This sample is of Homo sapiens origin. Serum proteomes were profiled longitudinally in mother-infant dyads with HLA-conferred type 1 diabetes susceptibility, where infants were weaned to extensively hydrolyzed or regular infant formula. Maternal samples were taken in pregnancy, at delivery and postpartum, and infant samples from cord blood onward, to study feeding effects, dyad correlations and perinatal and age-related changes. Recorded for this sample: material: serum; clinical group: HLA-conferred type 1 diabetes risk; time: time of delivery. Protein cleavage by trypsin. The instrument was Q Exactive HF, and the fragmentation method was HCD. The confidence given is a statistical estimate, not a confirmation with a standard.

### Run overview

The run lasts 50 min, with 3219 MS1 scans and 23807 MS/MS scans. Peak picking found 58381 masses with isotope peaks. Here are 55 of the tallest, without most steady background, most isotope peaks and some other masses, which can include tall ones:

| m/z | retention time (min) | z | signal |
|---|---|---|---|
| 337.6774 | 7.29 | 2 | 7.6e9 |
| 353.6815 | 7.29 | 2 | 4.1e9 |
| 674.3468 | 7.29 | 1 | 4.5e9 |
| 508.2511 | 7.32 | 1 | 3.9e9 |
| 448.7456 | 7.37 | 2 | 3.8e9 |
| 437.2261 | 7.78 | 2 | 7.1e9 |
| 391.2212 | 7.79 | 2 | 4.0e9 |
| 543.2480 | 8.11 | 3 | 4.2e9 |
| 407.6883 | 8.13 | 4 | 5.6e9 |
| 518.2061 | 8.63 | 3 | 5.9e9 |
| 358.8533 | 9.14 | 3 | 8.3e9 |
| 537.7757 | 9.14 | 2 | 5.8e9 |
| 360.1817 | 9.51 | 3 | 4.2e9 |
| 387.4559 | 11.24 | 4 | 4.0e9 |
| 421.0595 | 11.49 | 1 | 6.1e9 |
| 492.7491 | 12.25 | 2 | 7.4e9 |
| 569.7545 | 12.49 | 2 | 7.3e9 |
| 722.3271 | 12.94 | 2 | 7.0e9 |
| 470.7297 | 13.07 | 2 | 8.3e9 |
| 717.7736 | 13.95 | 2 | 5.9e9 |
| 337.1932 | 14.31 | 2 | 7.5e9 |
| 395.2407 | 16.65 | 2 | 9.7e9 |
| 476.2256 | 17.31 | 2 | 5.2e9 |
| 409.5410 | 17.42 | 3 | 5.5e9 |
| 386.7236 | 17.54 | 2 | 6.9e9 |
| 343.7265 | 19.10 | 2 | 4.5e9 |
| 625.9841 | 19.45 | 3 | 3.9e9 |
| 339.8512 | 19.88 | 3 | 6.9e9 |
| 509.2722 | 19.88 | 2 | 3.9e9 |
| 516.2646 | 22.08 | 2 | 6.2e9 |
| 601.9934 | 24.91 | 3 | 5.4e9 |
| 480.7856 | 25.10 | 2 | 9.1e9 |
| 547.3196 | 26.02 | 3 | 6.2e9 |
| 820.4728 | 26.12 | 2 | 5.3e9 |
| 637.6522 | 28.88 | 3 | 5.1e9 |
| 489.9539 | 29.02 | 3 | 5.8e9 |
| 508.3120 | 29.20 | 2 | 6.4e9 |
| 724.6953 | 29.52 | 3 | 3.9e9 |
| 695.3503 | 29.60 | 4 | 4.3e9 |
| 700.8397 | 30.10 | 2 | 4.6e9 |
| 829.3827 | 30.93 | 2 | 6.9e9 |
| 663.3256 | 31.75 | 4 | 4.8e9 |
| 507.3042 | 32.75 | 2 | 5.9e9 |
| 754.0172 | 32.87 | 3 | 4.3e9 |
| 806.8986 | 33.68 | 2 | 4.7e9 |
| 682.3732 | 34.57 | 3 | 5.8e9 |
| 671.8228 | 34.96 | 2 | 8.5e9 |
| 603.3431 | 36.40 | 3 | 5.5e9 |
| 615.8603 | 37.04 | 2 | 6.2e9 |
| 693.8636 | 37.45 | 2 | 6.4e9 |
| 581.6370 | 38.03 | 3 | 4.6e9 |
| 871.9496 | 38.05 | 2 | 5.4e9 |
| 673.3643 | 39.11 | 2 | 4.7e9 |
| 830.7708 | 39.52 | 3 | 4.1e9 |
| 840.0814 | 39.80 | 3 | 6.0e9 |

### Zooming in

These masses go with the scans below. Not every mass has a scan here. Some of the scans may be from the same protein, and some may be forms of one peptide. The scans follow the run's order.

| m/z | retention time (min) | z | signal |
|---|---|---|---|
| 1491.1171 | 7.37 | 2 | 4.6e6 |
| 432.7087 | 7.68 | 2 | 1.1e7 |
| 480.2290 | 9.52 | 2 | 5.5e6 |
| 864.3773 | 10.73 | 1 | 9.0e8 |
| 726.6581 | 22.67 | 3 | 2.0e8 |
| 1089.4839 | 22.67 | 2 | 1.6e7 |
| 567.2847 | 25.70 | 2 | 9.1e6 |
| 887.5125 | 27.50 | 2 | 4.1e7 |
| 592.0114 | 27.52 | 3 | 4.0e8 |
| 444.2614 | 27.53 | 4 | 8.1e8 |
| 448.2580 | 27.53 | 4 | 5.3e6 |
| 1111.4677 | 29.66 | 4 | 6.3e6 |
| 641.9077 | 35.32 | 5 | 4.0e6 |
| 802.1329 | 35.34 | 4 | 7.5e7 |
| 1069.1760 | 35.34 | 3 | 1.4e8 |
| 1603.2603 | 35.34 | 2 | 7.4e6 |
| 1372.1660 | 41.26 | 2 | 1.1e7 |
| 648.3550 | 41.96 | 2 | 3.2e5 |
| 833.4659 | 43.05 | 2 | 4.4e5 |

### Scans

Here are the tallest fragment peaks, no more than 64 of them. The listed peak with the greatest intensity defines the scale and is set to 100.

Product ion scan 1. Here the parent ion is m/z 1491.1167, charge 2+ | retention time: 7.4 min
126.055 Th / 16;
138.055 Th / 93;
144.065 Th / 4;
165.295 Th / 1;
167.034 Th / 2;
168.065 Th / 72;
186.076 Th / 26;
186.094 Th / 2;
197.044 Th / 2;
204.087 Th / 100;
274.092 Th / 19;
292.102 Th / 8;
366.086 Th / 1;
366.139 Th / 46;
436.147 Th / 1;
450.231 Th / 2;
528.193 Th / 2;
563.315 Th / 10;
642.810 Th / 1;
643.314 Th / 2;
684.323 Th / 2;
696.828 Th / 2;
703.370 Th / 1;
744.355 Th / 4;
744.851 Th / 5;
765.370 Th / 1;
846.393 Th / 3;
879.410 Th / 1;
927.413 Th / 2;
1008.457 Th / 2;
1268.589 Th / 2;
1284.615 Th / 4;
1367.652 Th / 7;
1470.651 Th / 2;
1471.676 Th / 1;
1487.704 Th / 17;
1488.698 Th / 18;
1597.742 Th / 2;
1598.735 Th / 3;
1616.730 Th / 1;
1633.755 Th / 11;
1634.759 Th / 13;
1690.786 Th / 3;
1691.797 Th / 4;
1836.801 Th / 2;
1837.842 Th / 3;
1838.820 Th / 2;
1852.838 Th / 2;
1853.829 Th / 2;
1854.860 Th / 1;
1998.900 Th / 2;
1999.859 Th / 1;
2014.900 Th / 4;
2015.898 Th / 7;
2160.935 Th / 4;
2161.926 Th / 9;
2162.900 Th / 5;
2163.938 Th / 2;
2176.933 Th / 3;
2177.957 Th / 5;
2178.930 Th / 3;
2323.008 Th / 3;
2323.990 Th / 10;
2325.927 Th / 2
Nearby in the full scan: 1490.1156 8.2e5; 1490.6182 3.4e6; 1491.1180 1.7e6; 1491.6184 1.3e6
Sequence: YKN[Glycan:HexNAc3Hex4Fuc1NeuAc1]NSDISSTR isolated at M+2
Conf.: 90%
Close rivals: n/a
Protein: Immunoglobulin heavy constant mu (IGHM, P01871)
What each peak is:
HexNAc fragment: 138.055
HexNAc fragment: 144.065
HexNAc-2H2O: 168.065
HexNAc-H2O: 186.076
HexNAc: 204.087
NeuAc-H2O: 274.092
NeuAc: 292.102
HexHexNAc: 366.139
y4: 450.231
Hex2HexNAc: 528.193
y5: 563.315
Y0^2+: 642.810
Y0^2+ iso1: 643.314
Y1^2+: 744.355
Y1^2+ iso1: 744.851
y7: 765.370
y8: 879.410
Y0: 1284.615
Y1: 1487.704
Y1 iso1: 1488.698
Y1+Fuc: 1633.755
Y1+Fuc iso1: 1634.759
Y2: 1690.786
Y2 iso1: 1691.797
Y2+Fuc: 1836.801
Y3: 1852.838
Y3 iso1: 1853.829
Y4: 2014.900
Y4 iso1: 2015.898
Y5: 2176.933

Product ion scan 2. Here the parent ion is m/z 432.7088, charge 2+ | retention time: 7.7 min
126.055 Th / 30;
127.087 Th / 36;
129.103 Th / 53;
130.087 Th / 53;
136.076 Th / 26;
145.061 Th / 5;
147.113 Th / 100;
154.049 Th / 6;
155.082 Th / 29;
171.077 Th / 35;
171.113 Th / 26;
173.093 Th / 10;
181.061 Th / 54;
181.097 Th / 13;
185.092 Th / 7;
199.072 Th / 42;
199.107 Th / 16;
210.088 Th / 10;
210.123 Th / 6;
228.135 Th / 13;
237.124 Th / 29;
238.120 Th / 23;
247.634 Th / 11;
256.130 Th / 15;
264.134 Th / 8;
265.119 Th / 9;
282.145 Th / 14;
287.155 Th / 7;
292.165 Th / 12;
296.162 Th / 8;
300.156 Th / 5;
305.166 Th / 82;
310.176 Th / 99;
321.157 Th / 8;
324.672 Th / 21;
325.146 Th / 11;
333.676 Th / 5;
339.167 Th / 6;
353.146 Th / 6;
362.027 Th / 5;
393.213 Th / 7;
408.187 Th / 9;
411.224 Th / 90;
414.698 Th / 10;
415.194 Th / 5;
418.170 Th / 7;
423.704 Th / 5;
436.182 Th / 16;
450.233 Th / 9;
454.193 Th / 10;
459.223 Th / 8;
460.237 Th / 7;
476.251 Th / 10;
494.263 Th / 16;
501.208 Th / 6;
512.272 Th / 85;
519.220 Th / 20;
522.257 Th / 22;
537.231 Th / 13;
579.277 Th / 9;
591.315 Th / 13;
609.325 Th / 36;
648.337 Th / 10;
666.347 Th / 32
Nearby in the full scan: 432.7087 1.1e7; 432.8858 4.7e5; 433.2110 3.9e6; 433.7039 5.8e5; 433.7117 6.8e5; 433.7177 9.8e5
Sequence: ES[Dehydrated]GPTTYK
Conf.: 45%
Close rivals: E[Dehydrated]SGPTTYK (40%)
Protein: Immunoglobulin heavy constant mu (IGHM, P01871) (or a close relative)
What each peak is (top candidate):
int GP-CO: 127.087
y1-H2O: 129.103
y1-NH3: 130.087
Y immonium: 136.076
y1: 147.113
int GP: 155.082
a2: 171.077
int PT-CO: 171.113
b2-H2O: 181.061
int PT-H2O: 181.097
b2: 199.072
int PT: 199.107
int TY-CO: 237.124
int GPT-H2O: 238.120
y4-H2O^2+: 247.634
int GPT: 256.130
int TY: 265.119
int PTT-H2O: 282.145
y2-H2O: 292.165
y5-H2O^2+: 296.162
int PTT: 300.156
y5^2+: 305.166
y2: 310.176
y6-H2O^2+: 324.672
y6^2+: 333.676
b4: 353.146
y3-H2O: 393.213
y3: 411.224
parent-H2O^2+: 423.704
b5-H2O: 436.182
b5: 454.193
y4-H2O: 494.263
y4: 512.272
b6-H2O: 537.231
y5-H2O: 591.315
y5: 609.325
y6-H2O: 648.337
y6: 666.347

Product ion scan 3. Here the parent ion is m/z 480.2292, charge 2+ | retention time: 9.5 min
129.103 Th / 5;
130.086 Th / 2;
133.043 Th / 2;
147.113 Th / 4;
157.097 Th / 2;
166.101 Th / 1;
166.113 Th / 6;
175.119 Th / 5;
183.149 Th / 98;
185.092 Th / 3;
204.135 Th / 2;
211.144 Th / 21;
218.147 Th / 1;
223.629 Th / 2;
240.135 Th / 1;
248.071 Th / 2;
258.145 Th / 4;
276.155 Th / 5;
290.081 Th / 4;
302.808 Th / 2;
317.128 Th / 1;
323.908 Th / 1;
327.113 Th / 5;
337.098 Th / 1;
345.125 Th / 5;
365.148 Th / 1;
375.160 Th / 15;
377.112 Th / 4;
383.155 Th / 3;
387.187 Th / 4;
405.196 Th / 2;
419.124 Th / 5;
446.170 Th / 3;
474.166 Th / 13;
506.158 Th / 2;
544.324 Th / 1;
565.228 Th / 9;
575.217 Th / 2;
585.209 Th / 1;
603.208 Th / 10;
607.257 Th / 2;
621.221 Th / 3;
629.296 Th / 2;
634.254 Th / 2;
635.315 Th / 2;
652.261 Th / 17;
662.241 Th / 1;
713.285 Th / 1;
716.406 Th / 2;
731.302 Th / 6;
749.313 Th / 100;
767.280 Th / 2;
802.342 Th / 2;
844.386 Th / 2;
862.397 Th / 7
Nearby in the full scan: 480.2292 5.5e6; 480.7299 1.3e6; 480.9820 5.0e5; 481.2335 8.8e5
Sequence: PLPSC[Carbamidomethyl]EEK
Conf.: 99%
Close rivals: n/a
Protein: Complement factor H (CFH, P08603)
What each peak is:
y1-H2O: 129.103
y1-NH3: 130.086
C(cam) immonium: 133.043
y1: 147.113
int PS-CO: 157.097
a2: 183.149
int PS: 185.092
b2: 211.144
int SC[Carbamidomethyl]: 248.071
y2-H2O: 258.145
y2: 276.155
int C[Carbamidomethyl]E: 290.081
int PSC[Carbamidomethyl]-H2O: 327.113
int PSC[Carbamidomethyl]: 345.125
y6^2+: 375.160
int SC[Carbamidomethyl]E: 377.112
y3-H2O: 387.187
y3: 405.196
int C[Carbamidomethyl]EE: 419.124
int PSC[Carbamidomethyl]E: 474.166
int SC[Carbamidomethyl]EE: 506.158
y4: 565.228
int PSC[Carbamidomethyl]EE: 603.208
y5-H2O: 634.254
y5: 652.261
y6-H2O: 731.302
y6: 749.313
y7-H2O: 844.386
y7: 862.397

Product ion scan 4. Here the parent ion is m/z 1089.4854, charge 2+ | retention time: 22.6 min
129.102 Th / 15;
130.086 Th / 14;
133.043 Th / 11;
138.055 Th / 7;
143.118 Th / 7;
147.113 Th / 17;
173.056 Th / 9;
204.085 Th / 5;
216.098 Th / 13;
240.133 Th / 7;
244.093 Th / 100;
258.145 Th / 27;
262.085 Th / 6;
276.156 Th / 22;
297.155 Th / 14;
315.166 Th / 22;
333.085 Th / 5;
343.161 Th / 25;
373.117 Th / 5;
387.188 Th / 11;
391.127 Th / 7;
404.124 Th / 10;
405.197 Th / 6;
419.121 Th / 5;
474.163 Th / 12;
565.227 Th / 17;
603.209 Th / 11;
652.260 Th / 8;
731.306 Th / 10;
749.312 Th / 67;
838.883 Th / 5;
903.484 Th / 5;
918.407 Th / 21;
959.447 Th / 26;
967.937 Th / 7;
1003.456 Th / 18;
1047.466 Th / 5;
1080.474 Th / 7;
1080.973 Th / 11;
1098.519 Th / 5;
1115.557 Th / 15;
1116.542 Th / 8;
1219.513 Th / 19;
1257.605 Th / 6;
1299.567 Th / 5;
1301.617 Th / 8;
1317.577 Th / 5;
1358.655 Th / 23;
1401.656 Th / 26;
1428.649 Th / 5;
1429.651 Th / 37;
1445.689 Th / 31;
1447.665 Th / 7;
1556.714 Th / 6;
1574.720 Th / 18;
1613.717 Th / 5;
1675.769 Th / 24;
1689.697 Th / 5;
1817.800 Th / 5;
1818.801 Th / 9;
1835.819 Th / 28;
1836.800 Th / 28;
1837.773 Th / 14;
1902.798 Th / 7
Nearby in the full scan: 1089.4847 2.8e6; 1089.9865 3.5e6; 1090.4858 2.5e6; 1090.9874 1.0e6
Compared with scan 3, this peptide measures about 1218.51 Da heavier. Shared peaks include scan 3's y1, y2, y3, y4, y5 and y6. Moved by the same mass: that scan's b2 to 1429.651 (b13 here).
Sequence: GDAVC[Carbamidomethyl]TESGWRPLPSC[Carbamidomethyl]EEK
Conf.: 99%
Close rivals: n/a
Protein: Complement factor H (CFH, P08603)
What each peak is:
y1-H2O: 129.102
y1-NH3: 130.086
C(cam) immonium: 133.043
y1: 147.113
b2: 173.056
a3: 216.098
b3: 244.093
y2-H2O: 258.145
int C[Carbamidomethyl]T: 262.085
y2: 276.156
a4: 315.166
b4: 343.161
int C[Carbamidomethyl]TE-H2O: 373.117
y3-H2O: 387.188
int C[Carbamidomethyl]TE: 391.127
y3: 405.197
int C[Carbamidomethyl]EE: 419.121
int PSC[Carbamidomethyl]E: 474.163
y4: 565.227
int PSC[Carbamidomethyl]EE: 603.209
y5: 652.260
y6-H2O: 731.306
y6: 749.312
y15^2+: 918.407
y8: 959.447
y16^2+: 967.937
y17^2+: 1003.456
parent-H2O^2+: 1080.474
parent-NH3^2+: 1080.973
y9-NH3: 1098.519
y9: 1115.557
b11: 1219.513
y10: 1301.617
y11: 1358.655
a13: 1401.656
y12-NH3: 1428.649
b13: 1429.651
y12: 1445.689
y13-H2O: 1556.714
y13: 1574.720
b15: 1613.717
y14: 1675.769
y15-H2O: 1817.800
y15-NH3: 1818.801
y15: 1835.819
b17: 1902.798

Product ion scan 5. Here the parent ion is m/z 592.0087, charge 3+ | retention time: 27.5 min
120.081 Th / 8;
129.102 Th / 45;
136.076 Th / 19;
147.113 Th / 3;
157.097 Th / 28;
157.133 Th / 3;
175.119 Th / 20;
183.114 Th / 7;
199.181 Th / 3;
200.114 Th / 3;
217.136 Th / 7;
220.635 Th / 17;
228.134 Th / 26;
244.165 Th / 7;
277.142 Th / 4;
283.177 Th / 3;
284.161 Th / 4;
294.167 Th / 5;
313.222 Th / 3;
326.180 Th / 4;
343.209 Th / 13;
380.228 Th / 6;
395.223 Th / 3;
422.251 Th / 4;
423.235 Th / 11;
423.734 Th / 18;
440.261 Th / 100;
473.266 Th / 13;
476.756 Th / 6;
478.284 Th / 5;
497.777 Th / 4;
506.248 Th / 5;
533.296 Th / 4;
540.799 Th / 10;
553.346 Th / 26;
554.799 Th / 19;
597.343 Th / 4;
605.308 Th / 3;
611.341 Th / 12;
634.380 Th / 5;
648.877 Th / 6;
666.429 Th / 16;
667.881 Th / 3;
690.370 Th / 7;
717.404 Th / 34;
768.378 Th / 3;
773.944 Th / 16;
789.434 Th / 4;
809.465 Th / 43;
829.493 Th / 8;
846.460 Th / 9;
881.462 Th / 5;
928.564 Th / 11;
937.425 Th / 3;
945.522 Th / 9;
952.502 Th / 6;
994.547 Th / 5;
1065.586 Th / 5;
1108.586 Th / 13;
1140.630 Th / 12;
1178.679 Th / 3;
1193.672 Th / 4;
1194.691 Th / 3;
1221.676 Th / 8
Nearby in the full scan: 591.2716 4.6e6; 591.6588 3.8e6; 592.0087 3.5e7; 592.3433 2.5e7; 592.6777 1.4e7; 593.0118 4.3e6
Sequence: GVALHRPDVYLLPPAR
Conf.: 99%
Close rivals: n/a
Protein: Immunoglobulin heavy constant mu (IGHM, P01871) (or a close relative)
What each peak is:
a2: 129.102
Y immonium: 136.076
b2: 157.097
y1: 175.119
y4^2+: 220.635
b3: 228.134
int HR: 294.167
y3-NH3: 326.180
y3: 343.209
y4-H2O: 422.251
y4-NH3: 423.235
b8^2+: 423.734
y4: 440.261
b9^2+: 473.266
int HRPD: 506.248
y5: 553.346
b10^2+: 554.799
b11^2+: 611.341
b6: 634.380
y11^2+: 648.877
y6: 666.429
b12^2+: 667.881
y12^2+: 717.404
y13^2+: 773.944
y14^2+: 809.465
y7: 829.493
b8: 846.460
y8: 928.564
b9: 945.522
b10: 1108.586
y10: 1140.630
a11: 1193.672
b11: 1221.676

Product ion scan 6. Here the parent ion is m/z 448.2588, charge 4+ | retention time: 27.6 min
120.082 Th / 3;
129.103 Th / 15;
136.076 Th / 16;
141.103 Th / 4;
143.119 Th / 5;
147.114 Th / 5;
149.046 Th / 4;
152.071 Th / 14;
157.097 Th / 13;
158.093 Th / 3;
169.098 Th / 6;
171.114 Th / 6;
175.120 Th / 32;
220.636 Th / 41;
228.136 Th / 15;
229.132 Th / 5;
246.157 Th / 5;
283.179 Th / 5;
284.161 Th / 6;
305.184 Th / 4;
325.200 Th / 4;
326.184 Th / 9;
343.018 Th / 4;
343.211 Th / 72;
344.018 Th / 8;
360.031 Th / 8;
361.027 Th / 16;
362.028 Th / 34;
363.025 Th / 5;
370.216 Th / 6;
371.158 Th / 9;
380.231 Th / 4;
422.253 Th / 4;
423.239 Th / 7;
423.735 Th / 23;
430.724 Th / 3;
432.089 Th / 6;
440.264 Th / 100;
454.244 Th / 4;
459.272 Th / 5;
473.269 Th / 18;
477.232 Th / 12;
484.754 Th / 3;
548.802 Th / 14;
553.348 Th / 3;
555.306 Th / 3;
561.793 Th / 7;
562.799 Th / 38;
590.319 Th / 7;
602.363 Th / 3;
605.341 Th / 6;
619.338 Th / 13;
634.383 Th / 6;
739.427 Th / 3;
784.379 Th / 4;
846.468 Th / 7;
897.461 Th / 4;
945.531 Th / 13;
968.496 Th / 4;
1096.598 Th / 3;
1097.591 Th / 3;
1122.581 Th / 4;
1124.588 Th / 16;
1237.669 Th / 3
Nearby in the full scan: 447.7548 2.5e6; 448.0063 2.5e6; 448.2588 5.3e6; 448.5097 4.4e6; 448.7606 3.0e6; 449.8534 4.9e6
Sequence: no reliable match

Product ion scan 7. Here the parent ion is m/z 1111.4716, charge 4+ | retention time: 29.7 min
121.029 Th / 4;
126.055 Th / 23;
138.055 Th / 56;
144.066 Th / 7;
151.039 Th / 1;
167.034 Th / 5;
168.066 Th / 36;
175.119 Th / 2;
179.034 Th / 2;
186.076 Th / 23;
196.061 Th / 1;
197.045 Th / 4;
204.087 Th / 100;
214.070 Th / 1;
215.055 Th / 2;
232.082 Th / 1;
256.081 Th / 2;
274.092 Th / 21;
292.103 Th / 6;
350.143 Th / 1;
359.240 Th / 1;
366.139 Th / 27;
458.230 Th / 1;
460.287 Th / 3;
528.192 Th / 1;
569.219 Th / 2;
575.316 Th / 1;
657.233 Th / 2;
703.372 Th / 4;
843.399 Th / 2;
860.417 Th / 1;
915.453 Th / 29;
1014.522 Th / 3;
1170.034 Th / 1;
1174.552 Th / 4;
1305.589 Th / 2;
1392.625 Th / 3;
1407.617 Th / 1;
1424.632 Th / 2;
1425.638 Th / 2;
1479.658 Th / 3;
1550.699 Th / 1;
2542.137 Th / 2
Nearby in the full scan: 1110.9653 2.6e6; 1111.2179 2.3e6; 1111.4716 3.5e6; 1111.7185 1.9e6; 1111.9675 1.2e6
Sequence: GLTFQQNASSMC[Carbamidomethyl]VPDQDTAIR, glycosylated (about 2102 Da of glycan, composition uncertain), taking the precursor as the M+2 isotope peak
Conf.: 90%
Close rivals: n/a
Protein: Immunoglobulin heavy constant mu (IGHM, P01871) (or a close relative)
What each peak is:
HexNAc fragment: 138.055
HexNAc fragment: 144.066
HexNAc-2H2O: 168.066
y1: 175.119
HexNAc-H2O: 186.076
HexNAc: 204.087
y3: 359.240
HexHexNAc: 366.139
y8^2+: 458.230
y4: 460.287
Hex2HexNAc: 528.192
y5: 575.316
y6: 703.372
b8-NH3: 843.399
y8: 915.453
y9: 1014.522
Y0^2+: 1170.034
y10: 1174.552
y11: 1305.589
y12: 1392.625
b13: 1424.632
b13 iso1: 1425.638
y13: 1479.658
y14: 1550.699
Y1: 2542.137

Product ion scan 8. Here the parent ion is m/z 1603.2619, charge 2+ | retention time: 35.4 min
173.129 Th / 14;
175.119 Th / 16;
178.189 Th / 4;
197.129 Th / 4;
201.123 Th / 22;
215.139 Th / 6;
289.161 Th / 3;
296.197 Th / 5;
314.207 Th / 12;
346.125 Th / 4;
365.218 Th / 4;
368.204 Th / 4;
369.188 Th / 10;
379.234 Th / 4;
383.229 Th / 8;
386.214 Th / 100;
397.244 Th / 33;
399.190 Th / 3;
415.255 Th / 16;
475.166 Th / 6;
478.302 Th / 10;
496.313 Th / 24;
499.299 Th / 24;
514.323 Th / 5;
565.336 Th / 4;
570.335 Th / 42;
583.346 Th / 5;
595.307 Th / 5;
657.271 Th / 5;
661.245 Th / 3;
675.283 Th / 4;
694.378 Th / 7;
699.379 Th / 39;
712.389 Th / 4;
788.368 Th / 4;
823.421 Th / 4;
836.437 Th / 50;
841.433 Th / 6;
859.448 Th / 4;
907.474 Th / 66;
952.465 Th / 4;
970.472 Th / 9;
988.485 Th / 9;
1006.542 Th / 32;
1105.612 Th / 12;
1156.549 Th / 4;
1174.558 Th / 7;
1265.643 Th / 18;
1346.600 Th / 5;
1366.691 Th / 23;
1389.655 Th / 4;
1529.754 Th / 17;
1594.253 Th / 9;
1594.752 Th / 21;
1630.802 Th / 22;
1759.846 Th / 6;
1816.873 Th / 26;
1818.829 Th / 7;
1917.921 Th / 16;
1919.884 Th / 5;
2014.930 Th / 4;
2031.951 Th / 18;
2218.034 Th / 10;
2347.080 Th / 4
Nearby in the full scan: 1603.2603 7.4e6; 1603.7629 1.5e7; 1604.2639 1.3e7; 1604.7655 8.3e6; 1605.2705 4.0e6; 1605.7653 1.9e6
Sequence: SILTVSEEEWNTGETYTC[Carbamidomethyl]VVAHEALPNR
Conf.: 99%
Close rivals: n/a
Protein: Immunoglobulin heavy constant mu (IGHM, P01871)
What each peak is:
a2: 173.129
y1: 175.119
int LT-H2O: 197.129
b2: 201.123
int LT: 215.139
y2: 289.161
b3-H2O: 296.197
b3: 314.207
int SEE: 346.125
y3-H2O: 368.204
y3-NH3: 369.188
y3: 386.214
b4-H2O: 397.244
b4: 415.255
int SEEE: 475.166
b5-H2O: 496.313
y4: 499.299
b5: 514.323
y5: 570.335
b6-H2O: 583.346
y6: 699.379
b7-H2O: 712.389
y7: 836.437
b8-H2O: 841.433
b8: 859.448
y8: 907.474
b9-H2O: 970.472
b9: 988.485
y9: 1006.542
y10: 1105.612
b10-H2O: 1156.549
b10: 1174.558
y11: 1265.643
y23^2+: 1346.600
y12: 1366.691
b12: 1389.655
y13: 1529.754
parent-H2O^2+: 1594.253
parent-NH3^2+: 1594.752
y14: 1630.802
y15: 1759.846
y16: 1816.873
y17: 1917.921
y18-NH3: 2014.930
y18: 2031.951
y19: 2218.034
y20: 2347.080

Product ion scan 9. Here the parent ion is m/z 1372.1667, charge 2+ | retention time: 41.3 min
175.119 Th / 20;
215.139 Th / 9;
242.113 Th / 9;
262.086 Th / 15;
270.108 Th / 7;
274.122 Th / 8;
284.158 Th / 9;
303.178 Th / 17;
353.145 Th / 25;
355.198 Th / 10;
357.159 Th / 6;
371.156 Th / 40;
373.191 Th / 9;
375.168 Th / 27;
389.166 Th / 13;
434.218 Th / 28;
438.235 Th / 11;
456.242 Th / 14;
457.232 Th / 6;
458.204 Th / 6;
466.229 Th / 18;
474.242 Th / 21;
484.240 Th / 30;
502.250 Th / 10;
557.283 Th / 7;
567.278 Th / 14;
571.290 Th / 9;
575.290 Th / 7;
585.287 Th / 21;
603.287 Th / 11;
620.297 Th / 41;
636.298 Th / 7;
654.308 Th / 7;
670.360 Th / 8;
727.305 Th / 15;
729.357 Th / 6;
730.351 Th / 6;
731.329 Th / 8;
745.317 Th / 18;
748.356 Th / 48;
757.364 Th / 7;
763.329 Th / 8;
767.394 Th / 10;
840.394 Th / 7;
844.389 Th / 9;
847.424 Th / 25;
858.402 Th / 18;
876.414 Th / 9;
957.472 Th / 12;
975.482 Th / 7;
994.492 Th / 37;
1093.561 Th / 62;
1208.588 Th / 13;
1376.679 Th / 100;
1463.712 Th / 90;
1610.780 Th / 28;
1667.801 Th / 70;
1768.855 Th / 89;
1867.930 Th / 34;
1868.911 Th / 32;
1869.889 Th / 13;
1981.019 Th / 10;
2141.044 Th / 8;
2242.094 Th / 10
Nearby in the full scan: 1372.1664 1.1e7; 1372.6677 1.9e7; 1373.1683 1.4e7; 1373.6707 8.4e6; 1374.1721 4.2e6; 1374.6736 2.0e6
Sequence: ESATITC[Carbamidomethyl]LVTGFSPADVFVQWMQR
Conf.: 99%
Close rivals: n/a
Protein: Immunoglobulin heavy constant mu (IGHM, P01871) (or a close relative)
What each peak is:
y1: 175.119
int TI: 215.139
int TC[Carbamidomethyl]: 262.086
b3-H2O: 270.108
int C[Carbamidomethyl]L: 274.122
y2: 303.178
int ITC[Carbamidomethyl]-H2O: 357.159
b4-H2O: 371.156
int C[Carbamidomethyl]LV: 373.191
int ITC[Carbamidomethyl]: 375.168
b4: 389.166
y3: 434.218
int TC[Carbamidomethyl]LV: 474.242
b5-H2O: 484.240
b5: 502.250
b6-H2O: 585.287
y4: 620.297
y5-NH3: 731.329
b7-H2O: 745.317
y5: 748.356
b7: 763.329
y6: 847.424
b8-H2O: 858.402
b8: 876.414
b9-H2O: 957.472
b9: 975.482
y7: 994.492
y8: 1093.561
y9: 1208.588
y11: 1376.679
y12: 1463.712
y13: 1610.780
y14: 1667.801
y15: 1768.855
y16: 1867.930
y18: 2141.044
y19: 2242.094

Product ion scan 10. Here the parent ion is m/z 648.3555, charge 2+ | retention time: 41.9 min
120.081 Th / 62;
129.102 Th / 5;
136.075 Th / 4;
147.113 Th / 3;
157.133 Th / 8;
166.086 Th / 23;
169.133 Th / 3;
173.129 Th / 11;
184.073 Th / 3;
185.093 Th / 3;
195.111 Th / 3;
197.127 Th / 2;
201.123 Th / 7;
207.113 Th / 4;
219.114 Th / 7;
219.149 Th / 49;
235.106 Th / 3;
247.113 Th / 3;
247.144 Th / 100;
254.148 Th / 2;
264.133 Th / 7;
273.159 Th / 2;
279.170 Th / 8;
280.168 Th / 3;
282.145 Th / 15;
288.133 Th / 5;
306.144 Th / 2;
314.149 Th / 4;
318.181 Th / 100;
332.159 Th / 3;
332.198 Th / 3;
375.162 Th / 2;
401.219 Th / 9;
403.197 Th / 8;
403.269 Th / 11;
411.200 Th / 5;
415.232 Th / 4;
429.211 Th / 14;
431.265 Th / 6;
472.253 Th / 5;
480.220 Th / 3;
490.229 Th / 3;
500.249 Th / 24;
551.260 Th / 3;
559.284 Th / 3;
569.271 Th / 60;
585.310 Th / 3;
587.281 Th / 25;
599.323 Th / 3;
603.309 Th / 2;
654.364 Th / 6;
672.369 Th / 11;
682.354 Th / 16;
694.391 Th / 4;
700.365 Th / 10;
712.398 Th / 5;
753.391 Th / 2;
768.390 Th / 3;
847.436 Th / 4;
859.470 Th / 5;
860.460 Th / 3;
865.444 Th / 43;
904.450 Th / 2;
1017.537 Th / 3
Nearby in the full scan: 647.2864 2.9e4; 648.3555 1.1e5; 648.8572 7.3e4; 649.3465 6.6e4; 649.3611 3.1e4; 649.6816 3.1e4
Sequence: VFAIPPSFASIF
Conf.: 99%
Close rivals: n/a
Protein: Immunoglobulin heavy constant mu (IGHM, P01871) (or a close relative)
What each peak is:
F immonium: 120.081
y1: 166.086
int SI-CO: 173.129
int PS: 185.093
int PP: 195.111
int SI: 201.123
int SF-CO: 207.113
int FA: 219.114
a2: 219.149
int SF: 235.106
b2: 247.144
int PPS-H2O: 264.133
y2: 279.170
int PPS: 282.145
int SFA-H2O: 288.133
int SFA: 306.144
int PSF-H2O: 314.149
b3: 318.181
int PSF: 332.159
int FAI: 332.198
int PSFA: 403.197
a4: 403.269
int PPSF: 429.211
b4: 431.265
int PSFAS: 490.229
int PPSFA: 500.249
int PPSFAS: 587.281
int PSFASI: 603.309
b7-H2O: 694.391
b7: 712.398
y7: 768.390
y8-H2O: 847.436
b8: 859.470
y8: 865.444
b10: 1017.537

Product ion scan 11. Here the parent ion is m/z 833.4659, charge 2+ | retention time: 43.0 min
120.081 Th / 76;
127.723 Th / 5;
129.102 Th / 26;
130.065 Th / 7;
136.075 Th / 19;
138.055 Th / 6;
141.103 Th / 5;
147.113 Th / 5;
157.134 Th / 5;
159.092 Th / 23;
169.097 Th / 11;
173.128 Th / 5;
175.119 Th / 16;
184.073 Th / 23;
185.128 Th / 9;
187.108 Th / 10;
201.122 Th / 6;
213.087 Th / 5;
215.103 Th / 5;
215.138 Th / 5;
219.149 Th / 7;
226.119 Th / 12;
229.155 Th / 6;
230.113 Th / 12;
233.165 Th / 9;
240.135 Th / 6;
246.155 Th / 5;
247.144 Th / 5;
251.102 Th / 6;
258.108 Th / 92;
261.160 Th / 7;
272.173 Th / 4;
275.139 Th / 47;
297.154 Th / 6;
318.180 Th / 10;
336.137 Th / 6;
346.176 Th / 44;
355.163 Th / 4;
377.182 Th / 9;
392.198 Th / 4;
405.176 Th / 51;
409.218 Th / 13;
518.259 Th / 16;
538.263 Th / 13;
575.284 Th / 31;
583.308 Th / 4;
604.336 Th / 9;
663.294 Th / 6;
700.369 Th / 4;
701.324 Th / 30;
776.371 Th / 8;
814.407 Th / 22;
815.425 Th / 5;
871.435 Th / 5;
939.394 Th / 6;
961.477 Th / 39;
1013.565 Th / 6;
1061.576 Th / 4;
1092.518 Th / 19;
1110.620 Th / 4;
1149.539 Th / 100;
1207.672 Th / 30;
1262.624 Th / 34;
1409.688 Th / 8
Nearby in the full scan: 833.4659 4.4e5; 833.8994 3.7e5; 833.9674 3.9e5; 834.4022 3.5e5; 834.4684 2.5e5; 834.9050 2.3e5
Sequence: [Formyl]-VFAIPPSFASIFLTK
Conf.: 35%
Close rivals: none of these (65%)
Protein: Immunoglobulin heavy constant mu (IGHM, P01871) (or a close relative), if the peptide is right
What each peak is:
F immonium: 120.081
y1-H2O: 129.102
y1: 147.113
a2: 247.144
b2: 275.139
a3: 318.180
b3: 346.176
y11^2+: 604.336
y9: 1013.565
y10: 1110.620
y11: 1207.672

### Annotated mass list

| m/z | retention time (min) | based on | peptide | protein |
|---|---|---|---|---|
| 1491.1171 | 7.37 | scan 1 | YKN[Glycan:HexNAc3Hex4Fuc1NeuAc1]NSDISSTR isolated at M+2 | IGHM |
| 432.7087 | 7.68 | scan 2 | ES[Dehydrated]GPTTYK (site uncertain) | IGHM (or a close relative) |
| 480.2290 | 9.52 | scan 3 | PLPSC[Carbamidomethyl]EEK | CFH |
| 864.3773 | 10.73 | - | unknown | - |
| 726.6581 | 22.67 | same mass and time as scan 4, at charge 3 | GDAVC[Carbamidomethyl]TESGWRPLPSC[Carbamidomethyl]EEK | CFH |
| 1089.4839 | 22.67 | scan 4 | GDAVC[Carbamidomethyl]TESGWRPLPSC[Carbamidomethyl]EEK | CFH |
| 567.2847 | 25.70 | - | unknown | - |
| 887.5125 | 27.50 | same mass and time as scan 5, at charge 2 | GVALHRPDVYLLPPAR | IGHM (or a close relative) |
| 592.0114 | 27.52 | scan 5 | GVALHRPDVYLLPPAR | IGHM (or a close relative) |
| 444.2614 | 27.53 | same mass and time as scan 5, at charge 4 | GVALHRPDVYLLPPAR | IGHM (or a close relative) |
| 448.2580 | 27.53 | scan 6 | unknown | - |
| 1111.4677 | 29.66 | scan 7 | GLTFQQNASSMC[Carbamidomethyl]VPDQDTAIR carrying about 2102 Da of N-glycan of unsettled composition, taking the precursor as the M+2 isotope peak | IGHM (or a close relative) |
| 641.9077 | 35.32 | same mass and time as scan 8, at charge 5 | SILTVSEEEWNTGETYTC[Carbamidomethyl]VVAHEALPNR | IGHM |
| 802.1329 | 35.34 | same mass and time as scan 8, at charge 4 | SILTVSEEEWNTGETYTC[Carbamidomethyl]VVAHEALPNR | IGHM |
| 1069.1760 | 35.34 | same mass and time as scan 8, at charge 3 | SILTVSEEEWNTGETYTC[Carbamidomethyl]VVAHEALPNR | IGHM |
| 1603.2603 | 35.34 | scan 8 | SILTVSEEEWNTGETYTC[Carbamidomethyl]VVAHEALPNR | IGHM |
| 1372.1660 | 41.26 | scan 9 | ESATITC[Carbamidomethyl]LVTGFSPADVFVQWMQR | IGHM (or a close relative) |
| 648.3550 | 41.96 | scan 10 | VFAIPPSFASIF | IGHM (or a close relative) |
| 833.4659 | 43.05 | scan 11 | [Formyl]-VFAIPPSFASIFLTK (only a guess) | IGHM (or a close relative), if the peptide is right |

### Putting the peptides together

- Scans 1, 2, 5, 7, 8, 9 and 10: 7 peptides of Immunoglobulin heavy constant mu (IGHM, P01871). These scans cover residues 44-54, 170-177, 203-235, 323-338, 345-368 and 396-423 of its 474 residues. 5 of the peptides could also come from a close relative. Scan 11 may belong here too.
- Scans 3 and 4: 2 peptides of Complement factor H (CFH, P08603). These scans cover residues 247-265 of its 1231 residues.